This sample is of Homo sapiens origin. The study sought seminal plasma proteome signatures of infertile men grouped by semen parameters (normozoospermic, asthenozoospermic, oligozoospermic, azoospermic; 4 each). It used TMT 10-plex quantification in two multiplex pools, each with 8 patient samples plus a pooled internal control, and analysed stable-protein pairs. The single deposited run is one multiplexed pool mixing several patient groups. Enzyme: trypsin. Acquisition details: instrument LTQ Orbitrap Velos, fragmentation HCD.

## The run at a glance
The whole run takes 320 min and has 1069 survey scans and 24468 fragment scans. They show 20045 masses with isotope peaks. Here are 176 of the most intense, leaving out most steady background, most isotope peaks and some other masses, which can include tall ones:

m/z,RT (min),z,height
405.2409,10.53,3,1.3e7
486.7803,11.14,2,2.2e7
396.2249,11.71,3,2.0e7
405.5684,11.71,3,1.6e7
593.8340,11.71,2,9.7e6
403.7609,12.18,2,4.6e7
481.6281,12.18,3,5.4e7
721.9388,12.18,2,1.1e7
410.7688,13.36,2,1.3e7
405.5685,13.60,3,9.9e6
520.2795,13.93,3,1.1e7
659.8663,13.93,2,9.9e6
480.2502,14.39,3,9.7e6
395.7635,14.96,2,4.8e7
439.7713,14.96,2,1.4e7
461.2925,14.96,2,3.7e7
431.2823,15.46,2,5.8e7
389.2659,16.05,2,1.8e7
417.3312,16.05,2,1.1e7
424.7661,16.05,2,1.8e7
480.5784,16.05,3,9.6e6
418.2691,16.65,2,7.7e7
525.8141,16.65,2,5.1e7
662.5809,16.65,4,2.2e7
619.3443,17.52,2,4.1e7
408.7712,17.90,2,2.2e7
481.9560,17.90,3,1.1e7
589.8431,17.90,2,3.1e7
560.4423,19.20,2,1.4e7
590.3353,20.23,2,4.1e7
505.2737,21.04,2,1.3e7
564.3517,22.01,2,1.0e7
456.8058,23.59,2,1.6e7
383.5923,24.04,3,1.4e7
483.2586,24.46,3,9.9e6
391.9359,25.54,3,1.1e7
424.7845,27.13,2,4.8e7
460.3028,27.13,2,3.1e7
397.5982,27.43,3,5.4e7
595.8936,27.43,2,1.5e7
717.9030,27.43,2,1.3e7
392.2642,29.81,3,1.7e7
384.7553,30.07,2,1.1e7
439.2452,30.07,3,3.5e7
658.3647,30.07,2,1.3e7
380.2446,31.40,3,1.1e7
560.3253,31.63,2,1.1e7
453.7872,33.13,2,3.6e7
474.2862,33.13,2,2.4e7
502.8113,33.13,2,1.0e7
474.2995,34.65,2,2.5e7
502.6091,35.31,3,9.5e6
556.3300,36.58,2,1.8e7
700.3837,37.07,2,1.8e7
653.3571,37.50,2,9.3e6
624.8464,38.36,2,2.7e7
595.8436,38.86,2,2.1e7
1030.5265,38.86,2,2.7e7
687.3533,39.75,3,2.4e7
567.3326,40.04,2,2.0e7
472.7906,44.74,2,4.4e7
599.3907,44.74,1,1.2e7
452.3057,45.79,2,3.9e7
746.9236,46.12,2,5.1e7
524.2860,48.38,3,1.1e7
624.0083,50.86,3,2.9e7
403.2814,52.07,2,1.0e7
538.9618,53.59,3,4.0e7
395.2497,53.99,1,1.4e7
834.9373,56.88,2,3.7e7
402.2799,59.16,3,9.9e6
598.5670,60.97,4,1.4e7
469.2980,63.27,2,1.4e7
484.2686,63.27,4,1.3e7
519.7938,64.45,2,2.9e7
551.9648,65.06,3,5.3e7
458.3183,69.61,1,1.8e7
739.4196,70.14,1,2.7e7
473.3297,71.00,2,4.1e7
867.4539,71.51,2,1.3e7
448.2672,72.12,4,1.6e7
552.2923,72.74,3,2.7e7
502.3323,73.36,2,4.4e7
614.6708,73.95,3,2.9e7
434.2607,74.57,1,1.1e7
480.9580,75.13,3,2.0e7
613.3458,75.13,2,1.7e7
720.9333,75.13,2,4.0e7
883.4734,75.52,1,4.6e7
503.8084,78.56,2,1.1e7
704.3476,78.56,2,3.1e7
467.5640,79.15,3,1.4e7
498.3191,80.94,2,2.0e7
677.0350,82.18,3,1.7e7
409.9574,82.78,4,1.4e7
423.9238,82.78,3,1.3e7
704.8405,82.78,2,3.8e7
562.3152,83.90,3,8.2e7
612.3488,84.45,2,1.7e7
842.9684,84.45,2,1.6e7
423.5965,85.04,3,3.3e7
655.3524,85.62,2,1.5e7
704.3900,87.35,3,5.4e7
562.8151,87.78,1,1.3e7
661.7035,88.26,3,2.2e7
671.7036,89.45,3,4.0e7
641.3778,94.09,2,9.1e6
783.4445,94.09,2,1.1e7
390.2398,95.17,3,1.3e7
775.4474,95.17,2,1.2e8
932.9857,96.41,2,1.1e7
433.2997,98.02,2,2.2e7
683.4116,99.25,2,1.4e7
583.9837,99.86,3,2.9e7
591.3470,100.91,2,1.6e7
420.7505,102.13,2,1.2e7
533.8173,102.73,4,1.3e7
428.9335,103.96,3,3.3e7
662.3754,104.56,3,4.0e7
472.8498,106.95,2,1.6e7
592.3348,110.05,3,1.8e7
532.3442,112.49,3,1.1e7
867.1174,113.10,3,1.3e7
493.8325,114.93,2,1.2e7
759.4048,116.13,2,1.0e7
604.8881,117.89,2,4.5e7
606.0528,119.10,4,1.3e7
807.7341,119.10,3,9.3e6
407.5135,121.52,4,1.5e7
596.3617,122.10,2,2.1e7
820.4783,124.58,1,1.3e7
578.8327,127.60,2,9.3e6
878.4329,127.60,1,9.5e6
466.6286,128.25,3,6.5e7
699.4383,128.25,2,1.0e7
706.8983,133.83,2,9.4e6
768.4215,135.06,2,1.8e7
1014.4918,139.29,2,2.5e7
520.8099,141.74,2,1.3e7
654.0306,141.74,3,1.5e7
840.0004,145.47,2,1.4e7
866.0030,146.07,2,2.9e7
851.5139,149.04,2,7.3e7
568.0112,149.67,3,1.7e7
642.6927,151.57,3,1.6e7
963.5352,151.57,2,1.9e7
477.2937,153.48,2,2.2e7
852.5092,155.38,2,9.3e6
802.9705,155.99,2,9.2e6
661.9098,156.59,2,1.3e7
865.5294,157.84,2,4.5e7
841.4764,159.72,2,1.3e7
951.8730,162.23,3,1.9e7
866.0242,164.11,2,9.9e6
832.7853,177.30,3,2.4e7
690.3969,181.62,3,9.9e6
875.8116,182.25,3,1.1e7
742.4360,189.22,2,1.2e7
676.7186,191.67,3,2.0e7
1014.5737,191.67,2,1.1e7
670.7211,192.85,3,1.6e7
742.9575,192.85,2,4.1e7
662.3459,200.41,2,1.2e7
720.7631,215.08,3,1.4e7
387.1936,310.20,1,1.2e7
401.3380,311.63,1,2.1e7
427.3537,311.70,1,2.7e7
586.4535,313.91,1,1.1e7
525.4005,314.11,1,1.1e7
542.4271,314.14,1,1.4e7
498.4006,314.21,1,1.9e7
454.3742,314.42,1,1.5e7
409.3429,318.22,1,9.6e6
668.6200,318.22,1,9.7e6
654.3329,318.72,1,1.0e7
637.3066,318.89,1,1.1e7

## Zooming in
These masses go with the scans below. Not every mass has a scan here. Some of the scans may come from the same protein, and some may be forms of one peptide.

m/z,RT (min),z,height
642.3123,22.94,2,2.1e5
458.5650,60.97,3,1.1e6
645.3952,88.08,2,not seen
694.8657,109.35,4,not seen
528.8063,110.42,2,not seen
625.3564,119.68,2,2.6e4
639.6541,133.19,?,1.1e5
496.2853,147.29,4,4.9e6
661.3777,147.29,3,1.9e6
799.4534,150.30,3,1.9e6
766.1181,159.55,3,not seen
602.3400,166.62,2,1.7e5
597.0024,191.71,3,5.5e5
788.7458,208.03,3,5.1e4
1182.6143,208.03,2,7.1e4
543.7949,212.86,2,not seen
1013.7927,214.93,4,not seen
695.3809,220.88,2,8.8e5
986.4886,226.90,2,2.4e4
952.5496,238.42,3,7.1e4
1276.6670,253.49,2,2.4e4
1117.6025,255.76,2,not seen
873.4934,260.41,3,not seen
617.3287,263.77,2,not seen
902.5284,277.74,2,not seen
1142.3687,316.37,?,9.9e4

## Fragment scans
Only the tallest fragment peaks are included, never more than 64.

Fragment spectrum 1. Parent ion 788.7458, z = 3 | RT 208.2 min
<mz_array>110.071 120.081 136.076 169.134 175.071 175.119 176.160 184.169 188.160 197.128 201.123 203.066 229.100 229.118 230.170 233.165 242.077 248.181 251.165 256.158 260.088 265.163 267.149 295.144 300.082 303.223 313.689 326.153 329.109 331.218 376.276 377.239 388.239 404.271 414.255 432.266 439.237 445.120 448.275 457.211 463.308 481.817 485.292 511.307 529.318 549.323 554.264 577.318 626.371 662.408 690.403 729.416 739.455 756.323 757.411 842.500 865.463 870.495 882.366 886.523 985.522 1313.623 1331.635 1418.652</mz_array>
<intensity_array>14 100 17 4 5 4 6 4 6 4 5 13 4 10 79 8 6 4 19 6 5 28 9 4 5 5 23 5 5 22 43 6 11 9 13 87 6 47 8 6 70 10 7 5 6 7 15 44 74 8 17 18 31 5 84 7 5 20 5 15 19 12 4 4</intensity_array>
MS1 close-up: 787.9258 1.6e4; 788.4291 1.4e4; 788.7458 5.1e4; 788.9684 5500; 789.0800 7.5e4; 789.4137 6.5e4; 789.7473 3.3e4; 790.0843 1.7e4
Assigned peaks: 120.08 [F immonium]; 432.27 [b2]; 757.41 [b5]; 230.17 [intact tag]; 626.37 [b4]; 463.31 [y2]; 376.28 [y1]; 739.46 [y4]; 313.69 [y3 2+]; 331.22 [b1]; 870.50 [b6]; 985.52 [b7]; 729.42 [a5]; 136.08 [Y immonium]; 886.52 [y5]; 554.26 [int(PPMLD)]; 414.26 [b2-H2O]; 203.07 [int(DS)]; 1313.62 [b11-H2O]; 229.12 [int(LD)]; 267.15 [int(FF-CO)]; 404.27 [a2]; 842.50 [a6]; 242.08 [int(SDG-H2O)]; 529.32 [b3]; 439.24 [int(PPML)]; 457.21 [int(PMLD)]; 511.31 [b3-H2O]; 326.15 [int(PPM)]; 303.22 [a1]; 260.09 [int(SDG)]; 175.07 [int(DS-CO)]; 201.12 [int(LD-CO)]; 295.14 [int(FF)]; 229.10 [int(PM)]; 1331.64 [b11]
Plausible peptides:
- (tmt)-TTPPMLDSDGSFFLYSK(tmt) - 0.99
From: Immunoglobulin heavy constant gamma 2 (IGHG2, P01859) (or a close relative)

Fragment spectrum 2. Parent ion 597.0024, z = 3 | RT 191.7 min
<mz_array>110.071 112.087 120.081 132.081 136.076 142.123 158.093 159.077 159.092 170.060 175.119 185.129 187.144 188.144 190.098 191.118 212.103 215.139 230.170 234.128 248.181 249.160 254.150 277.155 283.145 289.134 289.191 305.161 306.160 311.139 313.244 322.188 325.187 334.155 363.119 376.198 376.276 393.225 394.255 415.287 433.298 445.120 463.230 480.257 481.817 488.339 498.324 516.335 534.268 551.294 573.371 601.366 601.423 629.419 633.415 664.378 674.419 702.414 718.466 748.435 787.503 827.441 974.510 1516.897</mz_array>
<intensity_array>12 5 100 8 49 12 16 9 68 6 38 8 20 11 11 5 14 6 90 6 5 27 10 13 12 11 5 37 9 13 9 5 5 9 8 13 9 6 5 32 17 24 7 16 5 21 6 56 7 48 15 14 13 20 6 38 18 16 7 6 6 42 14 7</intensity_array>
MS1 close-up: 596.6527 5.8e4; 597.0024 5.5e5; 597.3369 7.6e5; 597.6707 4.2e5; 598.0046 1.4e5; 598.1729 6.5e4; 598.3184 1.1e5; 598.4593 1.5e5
Assigned peaks: 120.08 [F immonium]; 230.17 [intact tag]; 159.09 [W immonium]; 516.34 [int(TGK(tmt))]; 136.08 [Y immonium]; 551.29 [y5]; 827.44 [y7]; 175.12 [y1]; 664.38 [y6]; 305.16 [y2-NH3]; 415.29 [int(GK(tmt))]; 249.16 [int(YI-CO)]; 187.14 [a2]; 629.42 [b4]; 702.41 [int(TGK(tmt)W)]; 158.09 [y1-NH3]; 480.26 [y4]; 601.37 [int(GK(tmt)W)]; 974.51 [y8]; 311.14 [int(FY)]; 376.20 [y3-NH3]; 601.42 [a4]; 277.16 [int(YI)]; 283.15 [int(FY-CO)]; 254.15 [b3-H2O]; 159.08 [int(TG)]; 334.16 [int(WF)]; 306.16 [int(WF-CO)]; 185.13 [int(IA)]; 463.23 [y4-NH3]; 534.27 [y5-NH3]; 215.14 [b2]; 393.23 [y3]; 498.32 [int(TGK(tmt)-H2O)]; 748.44 [int(GK(tmt)WF)]; 112.09 [R-NH3 immonium]; 322.19 [y2]
Plausible peptides:
- ITGK(tmt)WFYIASAFR - 0.99
From: Alpha-1-acid glycoprotein 1 (ORM1, P02763) (or a close relative)

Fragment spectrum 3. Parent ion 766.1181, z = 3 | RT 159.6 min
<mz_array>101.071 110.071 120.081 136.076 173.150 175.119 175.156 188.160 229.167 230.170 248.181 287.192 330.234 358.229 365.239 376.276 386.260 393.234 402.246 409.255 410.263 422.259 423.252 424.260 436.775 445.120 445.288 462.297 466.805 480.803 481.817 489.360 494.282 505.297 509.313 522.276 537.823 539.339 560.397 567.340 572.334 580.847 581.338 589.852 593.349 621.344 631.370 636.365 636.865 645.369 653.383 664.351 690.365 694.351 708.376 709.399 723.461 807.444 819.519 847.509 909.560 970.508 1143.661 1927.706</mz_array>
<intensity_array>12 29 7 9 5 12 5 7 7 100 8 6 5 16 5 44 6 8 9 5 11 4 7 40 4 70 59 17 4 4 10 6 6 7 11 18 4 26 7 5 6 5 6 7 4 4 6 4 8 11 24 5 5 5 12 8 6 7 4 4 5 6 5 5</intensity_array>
Assigned peaks: 230.17 [intact tag]; 101.07 [Q immonium]; 175.12 [y1]; 136.08 [Y immonium]; 402.25 [y3]; 807.44 [y7-NH3]; 287.19 [b1]; 694.35 [y6-NH3]; 422.26 [a2]
Plausible peptides:
- (tmt)-GYPK(tmt)PLTSLGLPPDVQR - 0.60
From: 72 kDa type IV collagenase (MMP2, P08253), if the peptide is right

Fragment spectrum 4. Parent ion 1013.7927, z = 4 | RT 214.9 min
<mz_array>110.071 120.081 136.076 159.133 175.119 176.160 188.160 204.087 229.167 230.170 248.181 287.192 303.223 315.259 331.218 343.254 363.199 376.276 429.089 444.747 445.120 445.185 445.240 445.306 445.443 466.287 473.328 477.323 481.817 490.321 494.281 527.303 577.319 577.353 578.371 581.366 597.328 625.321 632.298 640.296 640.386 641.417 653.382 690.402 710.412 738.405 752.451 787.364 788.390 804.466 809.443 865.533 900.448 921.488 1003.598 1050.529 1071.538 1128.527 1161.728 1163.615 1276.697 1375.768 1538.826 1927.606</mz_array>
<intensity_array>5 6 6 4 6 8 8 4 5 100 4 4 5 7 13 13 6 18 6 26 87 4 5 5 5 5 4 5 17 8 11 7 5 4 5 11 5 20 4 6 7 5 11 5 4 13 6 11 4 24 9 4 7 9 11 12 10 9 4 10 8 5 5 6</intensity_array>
Assigned peaks: 230.17 [intact tag]; 804.47 [y5]; 625.32 [b3]; 376.28 [y1]; 331.22 [b1]; 738.41 [b4]; 494.28 [b2]; 581.37 [y6 2+]; 1071.54 [b7]; 809.44 [b5]; 136.08 [Y immonium]; 120.08 [F immonium]; 477.32 [y2]; 466.29 [a2]; 597.33 [a3]; 303.22 [a1]; 578.37 [y3]; 1161.73 [y6]; 710.41 [a4]
Plausible peptides:
- (tmt)-TYMLAFDVNDEK(tmt)NWGLSVYADK(tmt)PETTK(tmt) - 0.90
From: Alpha-1-acid glycoprotein 1 (ORM1, P02763)

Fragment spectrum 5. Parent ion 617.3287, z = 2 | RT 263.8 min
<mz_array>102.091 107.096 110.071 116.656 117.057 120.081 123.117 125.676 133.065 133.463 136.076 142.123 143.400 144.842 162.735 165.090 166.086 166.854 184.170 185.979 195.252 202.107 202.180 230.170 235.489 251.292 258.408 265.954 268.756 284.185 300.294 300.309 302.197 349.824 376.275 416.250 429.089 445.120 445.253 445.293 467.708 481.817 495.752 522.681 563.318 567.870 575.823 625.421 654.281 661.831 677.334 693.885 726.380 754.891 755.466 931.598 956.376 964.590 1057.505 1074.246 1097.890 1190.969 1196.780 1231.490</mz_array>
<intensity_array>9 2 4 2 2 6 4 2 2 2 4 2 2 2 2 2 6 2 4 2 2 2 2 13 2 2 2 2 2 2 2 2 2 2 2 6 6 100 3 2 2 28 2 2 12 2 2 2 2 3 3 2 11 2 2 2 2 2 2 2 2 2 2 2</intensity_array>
Assigned peaks: nothing assigned
Plausible peptides: none found

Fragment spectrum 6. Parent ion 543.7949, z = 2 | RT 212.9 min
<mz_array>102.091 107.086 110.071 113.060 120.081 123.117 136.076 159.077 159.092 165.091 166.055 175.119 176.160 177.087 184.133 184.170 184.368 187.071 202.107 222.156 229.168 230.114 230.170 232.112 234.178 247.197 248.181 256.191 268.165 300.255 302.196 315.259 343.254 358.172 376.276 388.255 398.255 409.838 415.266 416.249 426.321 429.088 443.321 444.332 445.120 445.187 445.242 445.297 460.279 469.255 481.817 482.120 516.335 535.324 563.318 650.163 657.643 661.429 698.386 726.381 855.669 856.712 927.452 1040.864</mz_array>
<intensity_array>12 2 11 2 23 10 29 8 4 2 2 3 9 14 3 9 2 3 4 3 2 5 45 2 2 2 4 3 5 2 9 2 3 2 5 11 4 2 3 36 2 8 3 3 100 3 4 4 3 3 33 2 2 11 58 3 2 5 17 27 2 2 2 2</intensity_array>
Assigned peaks: 563.32 [b2]; 230.17 [intact tag]; 416.25 [b1]; 136.08 [Y immonium]; 726.38 [b3]; 120.08 [F immonium]; 698.39 [a3]; 177.09 [y2]; 388.26 [a1]; 535.32 [a2]; 159.08 [y2-H2O]; 230.11 [y3-H2O]; 159.09 [W immonium]
Plausible peptides:
- (tmt)-WFYIASA - 0.70
From: Alpha-1-acid glycoprotein 1 (ORM1, P02763) (or a close relative), if the peptide is right

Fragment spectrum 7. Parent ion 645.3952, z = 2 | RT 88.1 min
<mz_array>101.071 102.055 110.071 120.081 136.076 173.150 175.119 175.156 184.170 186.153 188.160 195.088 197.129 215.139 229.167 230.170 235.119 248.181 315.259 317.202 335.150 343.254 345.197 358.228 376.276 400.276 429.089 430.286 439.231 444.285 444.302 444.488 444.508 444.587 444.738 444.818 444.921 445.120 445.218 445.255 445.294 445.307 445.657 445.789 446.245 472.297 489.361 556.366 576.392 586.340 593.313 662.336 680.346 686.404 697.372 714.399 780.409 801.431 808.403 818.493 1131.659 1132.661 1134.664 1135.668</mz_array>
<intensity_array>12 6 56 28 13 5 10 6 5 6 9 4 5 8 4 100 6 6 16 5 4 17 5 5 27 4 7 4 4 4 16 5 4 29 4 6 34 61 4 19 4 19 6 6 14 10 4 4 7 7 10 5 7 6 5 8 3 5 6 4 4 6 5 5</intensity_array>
Assigned peaks: 230.17 [intact tag]; 376.28 [y1]; 343.25 [b1]; 315.26 [a1]; 444.30 [a2]; 101.07 [Q immonium]; 472.30 [b2]; 714.40 [b4]; 576.39 [y3]; 586.34 [b3]; 102.06 [E immonium]; 686.40 [a4]; 697.37 [b4-NH3]; 801.43 [b5]; 489.36 [y2]; 818.49 [y5]
Plausible peptides:
- (tmt)-LENQSLK(tmt) - 0.95
From: 72 kDa type IV collagenase (MMP2, P08253)

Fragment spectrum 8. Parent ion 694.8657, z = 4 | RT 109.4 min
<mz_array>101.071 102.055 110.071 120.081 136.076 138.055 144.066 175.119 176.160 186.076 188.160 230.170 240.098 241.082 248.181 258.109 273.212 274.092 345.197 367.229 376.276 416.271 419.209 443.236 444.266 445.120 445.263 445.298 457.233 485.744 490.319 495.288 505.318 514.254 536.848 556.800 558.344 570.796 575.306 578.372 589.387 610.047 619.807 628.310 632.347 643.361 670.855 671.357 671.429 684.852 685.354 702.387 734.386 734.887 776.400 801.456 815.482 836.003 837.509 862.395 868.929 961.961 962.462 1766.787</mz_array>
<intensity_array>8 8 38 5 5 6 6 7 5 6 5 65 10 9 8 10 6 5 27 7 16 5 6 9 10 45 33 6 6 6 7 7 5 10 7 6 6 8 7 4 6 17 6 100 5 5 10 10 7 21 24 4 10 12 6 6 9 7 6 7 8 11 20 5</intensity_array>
Assigned peaks: nothing assigned
Plausible peptides: no peptide assigned

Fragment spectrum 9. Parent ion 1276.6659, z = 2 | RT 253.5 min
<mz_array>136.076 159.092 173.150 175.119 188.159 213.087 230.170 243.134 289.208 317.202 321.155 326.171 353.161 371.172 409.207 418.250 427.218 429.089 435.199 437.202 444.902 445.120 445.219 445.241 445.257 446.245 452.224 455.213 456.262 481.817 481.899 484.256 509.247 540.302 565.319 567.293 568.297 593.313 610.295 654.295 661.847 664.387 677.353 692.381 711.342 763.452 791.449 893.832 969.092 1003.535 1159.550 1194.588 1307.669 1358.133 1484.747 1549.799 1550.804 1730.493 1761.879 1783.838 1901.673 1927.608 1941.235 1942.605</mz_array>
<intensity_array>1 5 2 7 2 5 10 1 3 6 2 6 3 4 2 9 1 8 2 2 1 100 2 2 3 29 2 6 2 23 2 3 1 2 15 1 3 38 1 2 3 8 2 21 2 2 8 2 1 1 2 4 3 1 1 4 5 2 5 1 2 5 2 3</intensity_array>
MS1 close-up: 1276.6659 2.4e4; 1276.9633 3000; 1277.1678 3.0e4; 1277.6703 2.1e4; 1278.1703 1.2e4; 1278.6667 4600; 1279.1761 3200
Assigned peaks: 593.31 [b3]; 446.25 [b2]; 692.38 [b4]; 565.32 [a3]; 230.17 [intact tag]; 418.25 [a2]; 664.39 [a4]; 791.45 [b5]; 175.12 [y1]; 317.20 [b1]; 326.17 [int(PDL)]; 455.21 [int(PDLE)]; 1761.88 [y15]; 159.09 [W immonium]; 213.09 [int(PD)]; 1550.80 [y13 13C]; 1194.59 [y10]; 1549.80 [y13]; 371.17 [int(PSW)]; 289.21 [a1]; 353.16 [int(PSW-H2O)]; 484.26 [int(LPSW)]; 1307.67 [y11]; 568.30 [int(PDLEL)]; 711.34 [y6]; 452.22 [y3]; 435.20 [y3-NH3]; 321.16 [y2-NH3]; 763.45 [a5]; 427.22 [int(ELPS)]; 243.13 [int(LE)]; 1003.54 [b7]; 509.25 [y4]; 610.30 [y5]; 136.08 [Y immonium]
Plausible peptides:
- (tmt)-SEFVVPDLELPSWLTTGNYR - 0.99
From: Ganglioside GM2 activator (GM2A, P17900)

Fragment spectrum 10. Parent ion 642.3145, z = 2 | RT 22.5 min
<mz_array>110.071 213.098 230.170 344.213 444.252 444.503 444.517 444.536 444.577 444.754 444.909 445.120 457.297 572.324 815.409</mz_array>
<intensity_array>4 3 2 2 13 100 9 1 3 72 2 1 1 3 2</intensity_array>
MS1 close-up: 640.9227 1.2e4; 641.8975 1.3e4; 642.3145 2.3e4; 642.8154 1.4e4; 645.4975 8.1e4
Assigned peaks: nothing assigned
Plausible peptides: no confident match

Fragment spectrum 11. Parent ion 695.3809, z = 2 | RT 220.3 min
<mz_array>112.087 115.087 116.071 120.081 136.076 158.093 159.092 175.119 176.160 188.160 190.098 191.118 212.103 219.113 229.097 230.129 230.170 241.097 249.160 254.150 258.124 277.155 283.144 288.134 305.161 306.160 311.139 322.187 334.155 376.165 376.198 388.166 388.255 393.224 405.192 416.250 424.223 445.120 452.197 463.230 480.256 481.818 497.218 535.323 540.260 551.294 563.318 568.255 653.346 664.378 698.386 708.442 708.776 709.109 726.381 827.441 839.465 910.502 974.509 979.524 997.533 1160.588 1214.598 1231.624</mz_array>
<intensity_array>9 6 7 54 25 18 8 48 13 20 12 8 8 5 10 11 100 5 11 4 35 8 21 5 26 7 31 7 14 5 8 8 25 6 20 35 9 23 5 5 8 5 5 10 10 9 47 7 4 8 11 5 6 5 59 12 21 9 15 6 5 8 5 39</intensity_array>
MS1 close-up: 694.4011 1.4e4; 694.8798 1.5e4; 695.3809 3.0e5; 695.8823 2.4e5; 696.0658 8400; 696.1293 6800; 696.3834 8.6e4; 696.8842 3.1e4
Against scan 2, the neutral mass is about 399.24 Da lighter. Recurring here: scan 2's y1, y2, y3, y4, y5, y6, y7 and y8.
Assigned peaks: 230.17 [intact tag]; 726.38 [b3]; 120.08 [F immonium]; 175.12 [y1]; 563.32 [b2]; 416.25 [b1]; 311.14 [int(FY)]; 305.16 [y2-NH3]; 136.08 [Y immonium]; 388.26 [a1]; 839.47 [b4]; 283.14 [int(FY-CO)]; 158.09 [y1-NH3]; 974.51 [y8]; 827.44 [y7]; 698.39 [a3]; 249.16 [int(YI-CO)]; 535.32 [a2]; 910.50 [b5]; 551.29 [y5]; 112.09 [R-NH3 immonium]; 424.22 [int(FYI)]; 159.09 [W immonium]; 277.16 [int(YI)]; 480.26 [y4]; 191.12 [int(AF-CO)]; 664.38 [y6]; 376.20 [y3-NH3]; 322.19 [y2]; 393.22 [y3]; 979.52 [b6-H2O]; 997.53 [b6]; 463.23 [y4-NH3]; 219.11 [int(AF)]
Plausible peptides:
- (tmt)-WFYIASAFR - 0.99
From: Alpha-1-acid glycoprotein 1 (ORM1, P02763) (or a close relative)

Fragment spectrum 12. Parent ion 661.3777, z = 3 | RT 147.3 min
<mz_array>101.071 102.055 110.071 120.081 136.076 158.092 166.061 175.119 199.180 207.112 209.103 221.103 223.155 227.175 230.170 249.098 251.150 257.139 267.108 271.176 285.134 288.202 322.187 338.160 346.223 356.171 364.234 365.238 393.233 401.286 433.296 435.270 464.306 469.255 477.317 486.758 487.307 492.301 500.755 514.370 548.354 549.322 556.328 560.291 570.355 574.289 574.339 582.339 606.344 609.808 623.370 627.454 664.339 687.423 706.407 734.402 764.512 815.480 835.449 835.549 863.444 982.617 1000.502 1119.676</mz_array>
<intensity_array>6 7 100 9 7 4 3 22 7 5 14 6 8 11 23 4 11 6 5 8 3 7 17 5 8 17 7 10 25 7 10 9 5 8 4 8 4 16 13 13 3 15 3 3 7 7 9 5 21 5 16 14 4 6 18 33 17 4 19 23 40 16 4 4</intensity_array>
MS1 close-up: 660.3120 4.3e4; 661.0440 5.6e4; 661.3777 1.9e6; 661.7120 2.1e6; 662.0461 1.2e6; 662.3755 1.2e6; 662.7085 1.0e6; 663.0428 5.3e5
Assigned peaks: 110.07 [H immonium]; 863.44 [b6]; 734.40 [b5]; 393.23 [b1]; 230.17 [intact tag]; 835.55 [y7]; 175.12 [y1]; 606.34 [b4]; 835.45 [a6]; 706.41 [a5]; 356.17 [int(HFA)]; 764.51 [y6]; 322.19 [int(AHL)]; 492.30 [b2]; 982.62 [y8]; 549.32 [b3]; 627.45 [y5]; 209.10 [int(AH)]; 500.76 [b7 2+]; 514.37 [y4]; 227.18 [int(LL)]; 251.15 [int(HL)]; 365.24 [a1]; 435.27 [int(AHLL)]; 120.08 [F immonium]; 223.16 [int(HL-CO)]; 469.26 [int(FAHL)]; 271.18 [y2-NH3]; 102.06 [E immonium]; 364.23 [int(HLL)]; 401.29 [y3]; 136.08 [Y immonium]; 574.29 [b8 2+]; 288.20 [y2]; 199.18 [int(LL-CO)]; 101.07 [Q immonium]; 257.14 [int(HF-CO)]; 267.11 [int(EH)]; 464.31 [a2]; 609.81 [b9 2+]; 158.09 [y1-NH3]; 477.32 [int(HLLI)]; 249.10 [int(EH-H2O)]; 1119.68 [y9]; 1000.50 [b7]; 285.13 [int(HF)]
Plausible peptides:
- (tmt)-YVGGQEHFAHLLILR - 0.99
From: Alpha-1-acid glycoprotein 1 (ORM1, P02763)
Likely co-fragmented peptide: (tmt)-GSISIQTEEQIHGK(tmt) (3+), giving 433.30 [y2]; 487.31 [b3]; 570.36 [y3]; 574.34 [b4]; 687.42 [b5]; 815.48 [b6]

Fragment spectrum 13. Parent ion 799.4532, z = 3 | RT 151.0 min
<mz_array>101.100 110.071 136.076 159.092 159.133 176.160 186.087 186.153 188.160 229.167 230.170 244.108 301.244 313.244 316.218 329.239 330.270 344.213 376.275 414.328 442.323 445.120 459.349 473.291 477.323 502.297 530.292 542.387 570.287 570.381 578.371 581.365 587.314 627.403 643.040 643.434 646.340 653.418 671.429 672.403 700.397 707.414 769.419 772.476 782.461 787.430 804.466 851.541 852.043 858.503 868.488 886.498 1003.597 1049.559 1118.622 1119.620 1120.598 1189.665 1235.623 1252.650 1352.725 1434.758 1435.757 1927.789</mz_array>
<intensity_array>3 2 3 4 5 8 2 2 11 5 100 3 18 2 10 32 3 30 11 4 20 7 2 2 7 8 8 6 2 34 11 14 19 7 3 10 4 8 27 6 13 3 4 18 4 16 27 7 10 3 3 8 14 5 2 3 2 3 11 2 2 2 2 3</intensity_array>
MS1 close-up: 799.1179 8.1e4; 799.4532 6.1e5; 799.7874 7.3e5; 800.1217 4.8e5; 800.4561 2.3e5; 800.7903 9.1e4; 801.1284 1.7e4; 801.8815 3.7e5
Against scan 4, the neutral mass is about 1655.80 Da lighter. The peaks in common include that scan's y1, y2, y3, y5 and y6 2+.
Assigned peaks: 230.17 [intact tag]; 344.21 [b1]; 804.47 [y5]; 587.31 [b3]; 787.43 [b5]; 581.37 [y6 2+]; 700.40 [b4]; 376.28 [y1]; 1235.62 [b9]; 578.37 [y3]; 316.22 [a1]; 530.29 [b2]; 886.50 [b6]; 502.30 [a2]; 477.32 [y2]; 672.40 [a4]; 1049.56 [b7]; 159.09 [W immonium]; 769.42 [b5-H2O]; 136.08 [Y immonium]; 858.50 [a6]; 707.41 [y4]; 868.49 [b6-H2O]; 570.29 [b3-NH3]; 1120.60 [b8]
Plausible peptides:
- (tmt)-NWGLSVYADK(tmt)PETTK(tmt) - 0.99
From: Alpha-1-acid glycoprotein 1 (ORM1, P02763)

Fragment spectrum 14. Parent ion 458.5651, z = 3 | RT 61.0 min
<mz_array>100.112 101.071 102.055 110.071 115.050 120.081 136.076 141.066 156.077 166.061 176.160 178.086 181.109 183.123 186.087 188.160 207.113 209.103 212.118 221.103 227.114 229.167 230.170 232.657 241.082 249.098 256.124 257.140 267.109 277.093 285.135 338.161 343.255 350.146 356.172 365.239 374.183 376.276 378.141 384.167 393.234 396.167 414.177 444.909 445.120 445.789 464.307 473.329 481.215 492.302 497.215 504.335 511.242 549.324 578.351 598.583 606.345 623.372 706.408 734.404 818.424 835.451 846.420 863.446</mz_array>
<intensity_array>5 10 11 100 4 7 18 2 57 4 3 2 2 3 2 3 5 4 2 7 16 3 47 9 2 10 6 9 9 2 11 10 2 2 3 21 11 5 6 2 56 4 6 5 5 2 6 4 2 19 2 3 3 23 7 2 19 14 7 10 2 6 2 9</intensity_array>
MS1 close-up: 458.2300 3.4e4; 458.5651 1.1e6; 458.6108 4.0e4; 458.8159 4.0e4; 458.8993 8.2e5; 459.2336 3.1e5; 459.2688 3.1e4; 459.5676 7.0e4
Relative to scan 12, the neutral mass is about 608.44 Da lighter. The peaks in common include that scan's b1, b2, b3, b4, b5 and b6. Shifted by that mass: that scan's y6 to 156.08 (y1 here), y7 to 227.11 (y2 here), y8 to 374.18 (y3 here), y9 to 511.24 (y4 here).
Assigned peaks: 110.07 [H immonium]; 156.08 [y1]; 393.23 [b1]; 230.17 [intact tag]; 549.32 [b3]; 365.24 [a1]; 492.30 [b2]; 606.35 [b4]; 136.08 [Y immonium]; 227.11 [y2]; 102.06 [E immonium]; 285.14 [int(HF)]; 374.18 [y3]; 734.40 [b5]; 249.10 [int(EH-H2O)]; 101.07 [Q immonium]; 863.45 [b6]; 267.11 [int(EH)]; 257.14 [int(HF-CO)]; 120.08 [F immonium]; 578.35 [a4]; 706.41 [a5]; 414.18 [int(EHF)]; 464.31 [a2]; 256.12 [y4 2+]; 835.45 [a6]; 209.10 [y2-H2O]; 396.17 [int(EHF-H2O)]; 115.05 [int(GG)]; 356.17 [y3-H2O]; 511.24 [y4]; 846.42 [b6-NH3]; 186.09 [int(GQ)]
Plausible peptides:
- (tmt)-YVGGQEHFAH - 0.99
From: Alpha-1-acid glycoprotein 1 (ORM1, P02763)

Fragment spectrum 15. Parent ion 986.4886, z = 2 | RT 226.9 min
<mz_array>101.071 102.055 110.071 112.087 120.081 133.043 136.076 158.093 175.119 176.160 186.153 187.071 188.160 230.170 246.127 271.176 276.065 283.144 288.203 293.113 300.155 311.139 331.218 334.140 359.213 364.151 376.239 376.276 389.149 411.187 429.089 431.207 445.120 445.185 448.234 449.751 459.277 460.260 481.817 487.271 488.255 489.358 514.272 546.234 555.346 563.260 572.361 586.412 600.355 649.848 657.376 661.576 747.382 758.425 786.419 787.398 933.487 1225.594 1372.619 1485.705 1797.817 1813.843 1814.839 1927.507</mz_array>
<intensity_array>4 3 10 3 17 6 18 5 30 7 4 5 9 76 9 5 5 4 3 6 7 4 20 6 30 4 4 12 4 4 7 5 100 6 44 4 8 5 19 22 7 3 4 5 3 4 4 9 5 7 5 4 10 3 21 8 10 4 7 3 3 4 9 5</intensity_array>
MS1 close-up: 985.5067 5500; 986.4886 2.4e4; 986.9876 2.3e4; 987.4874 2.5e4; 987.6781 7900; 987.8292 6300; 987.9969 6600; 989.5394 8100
Assigned peaks: 230.17 [intact tag]; 448.23 [y3]; 175.12 [y1]; 359.21 [b1]; 487.27 [b2]; 786.42 [b5]; 331.22 [a1]; 136.08 [Y immonium]; 120.08 [F immonium]; 933.49 [b6]; 747.38 [y6]; 459.28 [a2]; 1372.62 [y11]; 300.16 [int(LGE)]; 133.04 [C(cam) immonium]; 293.11 [int(YE)]; 334.14 [int(GEF)]; 276.07 [int(DC(cam))]; 158.09 [y1-NH3]; 657.38 [b4]; 546.23 [y4-NH3]; 600.36 [b3]; 431.21 [y3-NH3]; 271.18 [y2-NH3]; 187.07 [int(GE)]; 311.14 [int(FY)]; 283.14 [int(FY-CO)]; 1225.59 [b8]; 572.36 [a3]; 563.26 [y4]; 101.07 [Q immonium]; 364.15 [int(YEA)]; 389.15 [int(LDC(cam))]; 288.20 [y2]; 102.06 [E immonium]; 758.43 [a5]; 112.09 [R-NH3 immonium]; 1485.71 [y12]
Plausible peptides:
- (tmt)-EQLGEFYEALDC(cam)LR - 0.99
From: Alpha-1-acid glycoprotein 1 (ORM1, P02763)

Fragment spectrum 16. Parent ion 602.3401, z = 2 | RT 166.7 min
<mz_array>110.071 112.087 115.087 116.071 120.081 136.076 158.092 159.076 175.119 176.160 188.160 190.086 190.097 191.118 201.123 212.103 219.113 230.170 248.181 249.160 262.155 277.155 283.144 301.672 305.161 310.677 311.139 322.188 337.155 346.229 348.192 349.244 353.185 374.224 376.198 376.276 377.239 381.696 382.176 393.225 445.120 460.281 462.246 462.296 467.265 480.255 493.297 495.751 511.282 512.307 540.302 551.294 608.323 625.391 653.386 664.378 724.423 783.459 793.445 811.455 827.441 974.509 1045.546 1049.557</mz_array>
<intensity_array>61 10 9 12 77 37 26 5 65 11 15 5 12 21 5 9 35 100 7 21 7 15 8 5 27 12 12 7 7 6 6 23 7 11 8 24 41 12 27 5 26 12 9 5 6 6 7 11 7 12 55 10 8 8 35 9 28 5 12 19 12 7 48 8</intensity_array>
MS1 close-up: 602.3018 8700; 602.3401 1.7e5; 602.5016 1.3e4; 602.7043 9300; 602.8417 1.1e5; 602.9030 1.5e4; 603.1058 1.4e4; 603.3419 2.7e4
Relative to scan 11, this peptide measures about 186.08 Da lighter. The peaks in common include scan 11's y1, y2, y3, y4, y5, y6 and y7. Moved by the same mass: that scan's b2 to 377.24 (b1 here), b3 to 540.30 (b2 here), b4 to 653.39 (b3 here), b5 to 724.42 (b4 here), b6 to 811.46 (b5 here).
Assigned peaks: 230.17 [intact tag]; 120.08 [F immonium]; 175.12 [y1]; 540.30 [b2]; 377.24 [b1]; 136.08 [Y immonium]; 219.11 [int(AF)]; 653.39 [b3]; 724.42 [b4]; 305.16 [y2-NH3]; 158.09 [y1-NH3]; 349.24 [a1]; 249.16 [int(YI-CO)]; 191.12 [int(AF-CO)]; 811.46 [b5]; 277.16 [int(YI)]; 512.31 [a2]; 793.45 [b5-H2O]; 827.44 [y7]; 551.29 [y5]; 112.09 [R-NH3 immonium]; 664.38 [y6]; 462.25 [y4-H2O]; 625.39 [a3]; 376.20 [y3-NH3]; 322.19 [y2]; 480.26 [y4]; 348.19 [int(YIA)]; 783.46 [a5]; 159.08 [int(AS)]; 393.23 [y3]
Plausible peptides:
- (tmt)-FYIASAFR - 0.99
From: Alpha-1-acid glycoprotein 1 (ORM1, P02763) (or a close relative)

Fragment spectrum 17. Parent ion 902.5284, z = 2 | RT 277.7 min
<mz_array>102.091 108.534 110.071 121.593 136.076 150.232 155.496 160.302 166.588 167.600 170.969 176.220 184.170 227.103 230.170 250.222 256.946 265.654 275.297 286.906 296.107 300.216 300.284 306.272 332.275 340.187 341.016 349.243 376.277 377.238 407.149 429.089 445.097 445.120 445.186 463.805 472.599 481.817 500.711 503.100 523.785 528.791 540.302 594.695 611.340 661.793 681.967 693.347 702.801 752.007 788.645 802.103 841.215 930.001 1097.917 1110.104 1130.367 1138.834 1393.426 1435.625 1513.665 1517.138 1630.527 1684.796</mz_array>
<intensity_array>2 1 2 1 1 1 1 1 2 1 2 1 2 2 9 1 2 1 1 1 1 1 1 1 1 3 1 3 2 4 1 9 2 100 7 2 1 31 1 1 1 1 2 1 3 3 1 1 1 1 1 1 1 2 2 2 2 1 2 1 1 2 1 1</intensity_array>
Assigned peaks: nothing assigned
Plausible peptides: unidentified

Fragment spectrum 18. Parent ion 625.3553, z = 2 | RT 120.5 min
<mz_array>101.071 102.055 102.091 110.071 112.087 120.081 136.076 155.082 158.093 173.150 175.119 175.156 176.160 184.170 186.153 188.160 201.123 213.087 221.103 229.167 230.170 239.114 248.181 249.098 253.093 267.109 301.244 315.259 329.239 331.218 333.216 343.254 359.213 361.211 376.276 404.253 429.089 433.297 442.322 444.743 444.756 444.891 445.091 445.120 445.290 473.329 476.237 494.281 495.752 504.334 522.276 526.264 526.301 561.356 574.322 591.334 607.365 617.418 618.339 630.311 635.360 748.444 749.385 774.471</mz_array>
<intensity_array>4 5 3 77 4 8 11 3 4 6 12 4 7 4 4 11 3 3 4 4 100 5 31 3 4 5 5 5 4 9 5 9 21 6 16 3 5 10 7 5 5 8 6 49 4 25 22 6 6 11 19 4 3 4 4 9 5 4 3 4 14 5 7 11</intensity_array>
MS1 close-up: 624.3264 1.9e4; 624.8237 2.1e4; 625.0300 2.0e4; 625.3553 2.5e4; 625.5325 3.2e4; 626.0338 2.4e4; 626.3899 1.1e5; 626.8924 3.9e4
Assigned peaks: 230.17 [intact tag]; 473.33 [y2]; 476.24 [b2]; 376.28 [y1]; 774.47 [y5]; 120.08 [F immonium]; 361.21 [b1]; 333.22 [a1]; 630.31 [b4]
Plausible peptides:
- (tmt)-MDPGFPK(tmt) - 0.90
From: 72 kDa type IV collagenase (MMP2, P08253)

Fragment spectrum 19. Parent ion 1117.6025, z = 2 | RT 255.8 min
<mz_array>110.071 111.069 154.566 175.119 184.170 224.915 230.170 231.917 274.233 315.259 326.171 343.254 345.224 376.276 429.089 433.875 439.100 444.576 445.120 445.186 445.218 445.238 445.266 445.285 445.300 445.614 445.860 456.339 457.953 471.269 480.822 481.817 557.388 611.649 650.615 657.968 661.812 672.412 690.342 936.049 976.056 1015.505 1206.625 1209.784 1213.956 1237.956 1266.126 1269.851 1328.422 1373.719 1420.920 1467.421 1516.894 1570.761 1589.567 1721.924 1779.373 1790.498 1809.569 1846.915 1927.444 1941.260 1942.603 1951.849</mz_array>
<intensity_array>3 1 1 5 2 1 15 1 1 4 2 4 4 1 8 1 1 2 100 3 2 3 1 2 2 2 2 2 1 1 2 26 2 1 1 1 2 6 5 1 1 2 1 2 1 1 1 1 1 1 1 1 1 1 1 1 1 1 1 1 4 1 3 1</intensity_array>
Assigned peaks: 230.17 [intact tag]; 672.41 [b4]; 690.34 [y6]; 175.12 [y1]; 343.25 [b1]; 345.22 [y3]; 315.26 [a1]; 456.34 [b2]; 557.39 [b3]; 1015.51 [y9]
Plausible peptides:
- (tmt)-ILTDWTIFPLDTEDAVR - 0.85
From: Beta-galactosidase (GLB1, P16278)

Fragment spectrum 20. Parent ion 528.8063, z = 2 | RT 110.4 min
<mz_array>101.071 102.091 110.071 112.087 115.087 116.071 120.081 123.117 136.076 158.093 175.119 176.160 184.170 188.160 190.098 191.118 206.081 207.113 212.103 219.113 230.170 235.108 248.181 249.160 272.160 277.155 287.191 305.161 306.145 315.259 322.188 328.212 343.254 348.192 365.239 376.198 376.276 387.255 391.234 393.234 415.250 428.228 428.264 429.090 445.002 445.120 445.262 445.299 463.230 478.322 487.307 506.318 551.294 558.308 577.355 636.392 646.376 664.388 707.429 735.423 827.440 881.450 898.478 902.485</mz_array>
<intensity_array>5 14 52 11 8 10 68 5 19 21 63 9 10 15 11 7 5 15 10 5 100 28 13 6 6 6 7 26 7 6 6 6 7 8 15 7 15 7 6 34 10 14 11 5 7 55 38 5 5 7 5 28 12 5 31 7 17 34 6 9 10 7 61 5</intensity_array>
Compared with scan 16, the neutral mass is about 147.07 Da lighter. Recurring here: scan 16's y1, y2 and y5. Shifted by that mass: scan 16's b2 to 393.23 (b1 here), b3 to 506.32 (b2 here), b4 to 577.36 (b3 here), b5 to 664.39 (b4 here).
Assigned peaks: 230.17 [intact tag]; 120.08 [F immonium]; 175.12 [y1]; 393.23 [b1]; 664.39 [b4]; 577.36 [b3]; 506.32 [b2]; 305.16 [y2-NH3]; 158.09 [y1-NH3]; 136.08 [Y immonium]; 646.38 [b4-H2O]; 365.24 [a1]; 551.29 [y5]; 112.09 [R-NH3 immonium]; 735.42 [b5]; 306.15 [int(SAF)]; 478.32 [a2]; 376.20 [y3-NH3]; 636.39 [a4]; 322.19 [y2]; 707.43 [a5]; 272.16 [int(IAS)]; 463.23 [y4-NH3]
Plausible peptides:
- (tmt)-YIASAFR - 0.99
From: Alpha-1-acid glycoprotein 1 (ORM1, P02763) (or a close relative)

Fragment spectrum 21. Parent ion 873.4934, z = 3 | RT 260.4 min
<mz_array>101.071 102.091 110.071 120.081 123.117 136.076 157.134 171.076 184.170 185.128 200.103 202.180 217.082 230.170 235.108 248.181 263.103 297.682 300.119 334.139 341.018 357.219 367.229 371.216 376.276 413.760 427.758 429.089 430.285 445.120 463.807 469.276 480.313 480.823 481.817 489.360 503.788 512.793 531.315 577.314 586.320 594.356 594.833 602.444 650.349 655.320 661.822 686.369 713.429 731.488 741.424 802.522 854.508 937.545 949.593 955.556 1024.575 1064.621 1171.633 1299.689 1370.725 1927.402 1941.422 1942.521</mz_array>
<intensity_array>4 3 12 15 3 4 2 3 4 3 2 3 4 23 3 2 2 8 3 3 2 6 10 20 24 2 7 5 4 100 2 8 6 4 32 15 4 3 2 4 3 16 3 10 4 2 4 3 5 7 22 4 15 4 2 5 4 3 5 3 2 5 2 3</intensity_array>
Assigned peaks: 376.28 [y1]; 230.17 [intact tag]; 741.42 [b4]; 371.22 [b4 2+]; 594.36 [b3]; 489.36 [y2]; 120.08 [F immonium]; 854.51 [b5]; 110.07 [H immonium]; 367.23 [b1]; 602.44 [y3]; 469.28 [b6-H2O 2+]; 297.68 [b3 2+]; 427.76 [b5 2+]; 731.49 [y4]; 480.31 [b2]; 713.43 [a4]; 955.56 [b6]; 1171.63 [b8]; 577.31 [b8-H2O 2+]; 650.35 [b9 2+]; 937.55 [b6-H2O]; 1024.58 [b7-H2O]; 101.07 [Q immonium]; 217.08 [int(SE)]; 802.52 [y5]; 512.79 [b7-H2O 2+]; 185.13 [int(AL)]; 334.14 [int(ADF)]; 1064.62 [y7]; 586.32 [b8 2+]; 235.11 [int(DF-CO)]; 1299.69 [b9]; 949.59 [y6]; 263.10 [int(DF)]; 157.13 [int(AL-CO)]; 200.10 [int(QA)]; 1370.73 [b10]
Plausible peptides:
- (tmt)-HLNFLTSEQALADFAELIK(tmt) - 0.99
From: Lysosomal Pro-X carboxypeptidase (PRCP, P42785)

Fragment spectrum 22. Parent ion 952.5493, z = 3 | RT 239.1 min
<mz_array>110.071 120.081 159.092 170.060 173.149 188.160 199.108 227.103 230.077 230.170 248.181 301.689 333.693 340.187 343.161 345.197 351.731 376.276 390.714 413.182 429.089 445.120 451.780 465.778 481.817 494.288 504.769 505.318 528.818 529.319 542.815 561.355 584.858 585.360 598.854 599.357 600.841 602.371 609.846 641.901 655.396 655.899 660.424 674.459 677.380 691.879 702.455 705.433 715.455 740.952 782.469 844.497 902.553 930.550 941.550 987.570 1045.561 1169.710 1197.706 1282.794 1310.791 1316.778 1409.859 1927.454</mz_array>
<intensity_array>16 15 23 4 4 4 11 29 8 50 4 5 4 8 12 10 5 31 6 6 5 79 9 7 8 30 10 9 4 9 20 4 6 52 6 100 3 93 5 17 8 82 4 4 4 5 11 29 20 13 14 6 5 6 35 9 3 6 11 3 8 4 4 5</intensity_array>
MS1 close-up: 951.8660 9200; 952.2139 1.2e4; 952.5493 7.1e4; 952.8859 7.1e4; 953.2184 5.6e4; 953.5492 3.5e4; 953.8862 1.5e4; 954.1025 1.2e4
Assigned peaks: 599.36 [b7 2+]; 602.37 [y3]; 655.90 [b8 2+]; 230.17 [intact tag]; 941.55 [y6]; 376.28 [y1]; 494.29 [b5 2+]; 705.43 [b9 2+]; 227.10 [int(PE)]; 159.09 [W immonium]; 542.82 [b6 2+]; 715.46 [y4]; 120.08 [F immonium]; 740.95 [b10 2+]; 1197.71 [b7]; 702.46 [b2]; 199.11 [int(PE-CO)]; 345.20 [b1]; 987.57 [b5]; 505.32 [y2]; 340.19 [int(PEL)]; 1310.79 [b8]; 465.78 [b4 2+]; 1169.71 [a7]; 844.50 [y5]; 930.55 [b4]; 413.18 [int(WPE)]; 902.55 [a4]; 351.73 [b2 2+]; 301.69 [y3 2+]; 1409.86 [b9]; 674.46 [a2]; 1282.79 [a8]
Plausible peptides:
- (tmt)-DK(tmt)PMGPLLVATFWPELPEK(tmt) - 0.99
From: 72 kDa type IV collagenase (MMP2, P08253)

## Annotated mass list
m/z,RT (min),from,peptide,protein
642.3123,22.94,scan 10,unknown,-
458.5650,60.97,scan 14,(tmt)-YVGGQEHFAH,ORM1
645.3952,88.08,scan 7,(tmt)-LENQSLK(tmt),MMP2
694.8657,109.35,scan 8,unknown,-
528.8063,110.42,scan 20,(tmt)-YIASAFR,ORM1 (or a close relative)
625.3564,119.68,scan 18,(tmt)-MDPGFPK(tmt),MMP2
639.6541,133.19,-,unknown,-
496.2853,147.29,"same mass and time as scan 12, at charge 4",(tmt)-YVGGQEHFAHLLILR,ORM1
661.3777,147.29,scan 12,(tmt)-YVGGQEHFAHLLILR,ORM1
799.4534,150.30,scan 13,(tmt)-NWGLSVYADK(tmt)PETTK(tmt),ORM1
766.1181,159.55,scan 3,(tmt)-GYPK(tmt)PLTSLGLPPDVQR (uncertain),"MMP2, if the peptide is right"
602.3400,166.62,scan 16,(tmt)-FYIASAFR,ORM1 (or a close relative)
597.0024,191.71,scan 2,ITGK(tmt)WFYIASAFR,ORM1 (or a close relative)
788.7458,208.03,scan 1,(tmt)-TTPPMLDSDGSFFLYSK(tmt),IGHG2 (or a close relative)
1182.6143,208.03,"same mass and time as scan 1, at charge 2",(tmt)-TTPPMLDSDGSFFLYSK(tmt),IGHG2 (or a close relative)
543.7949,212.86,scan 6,(tmt)-WFYIASA (uncertain),"ORM1 (or a close relative), if the peptide is right"
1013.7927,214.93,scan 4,(tmt)-TYMLAFDVNDEK(tmt)NWGLSVYADK(tmt)PETTK(tmt),ORM1
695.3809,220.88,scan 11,(tmt)-WFYIASAFR,ORM1 (or a close relative)
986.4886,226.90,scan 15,(tmt)-EQLGEFYEALDC(cam)LR,ORM1
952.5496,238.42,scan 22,(tmt)-DK(tmt)PMGPLLVATFWPELPEK(tmt),MMP2
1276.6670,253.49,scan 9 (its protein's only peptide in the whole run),(tmt)-SEFVVPDLELPSWLTTGNYR,GM2A (rests on one peptide)
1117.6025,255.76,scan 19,(tmt)-ILTDWTIFPLDTEDAVR,GLB1
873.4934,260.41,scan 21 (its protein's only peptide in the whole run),(tmt)-HLNFLTSEQALADFAELIK(tmt),PRCP (rests on one peptide)
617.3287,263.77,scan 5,unknown,-
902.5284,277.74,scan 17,unknown,-
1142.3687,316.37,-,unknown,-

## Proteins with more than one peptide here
- Scans 2, 4, 11, 12, 13, 14, 15, 16 and 20: 9 peptides of Alpha-1-acid glycoprotein 1 (ORM1, P02763). These scans cover residues 39-51, 109-123 and 127-167 of its 201 residues. 4 of the peptides could also come from a close relative. Scan 6 may belong here too.
- Scans 7, 18 and 22: 3 peptides of 72 kDa type IV collagenase (MMP2, P08253). These scans cover residues 501-519, 598-604 and 640-646 of its 660 residues. Scan 3 may belong here too.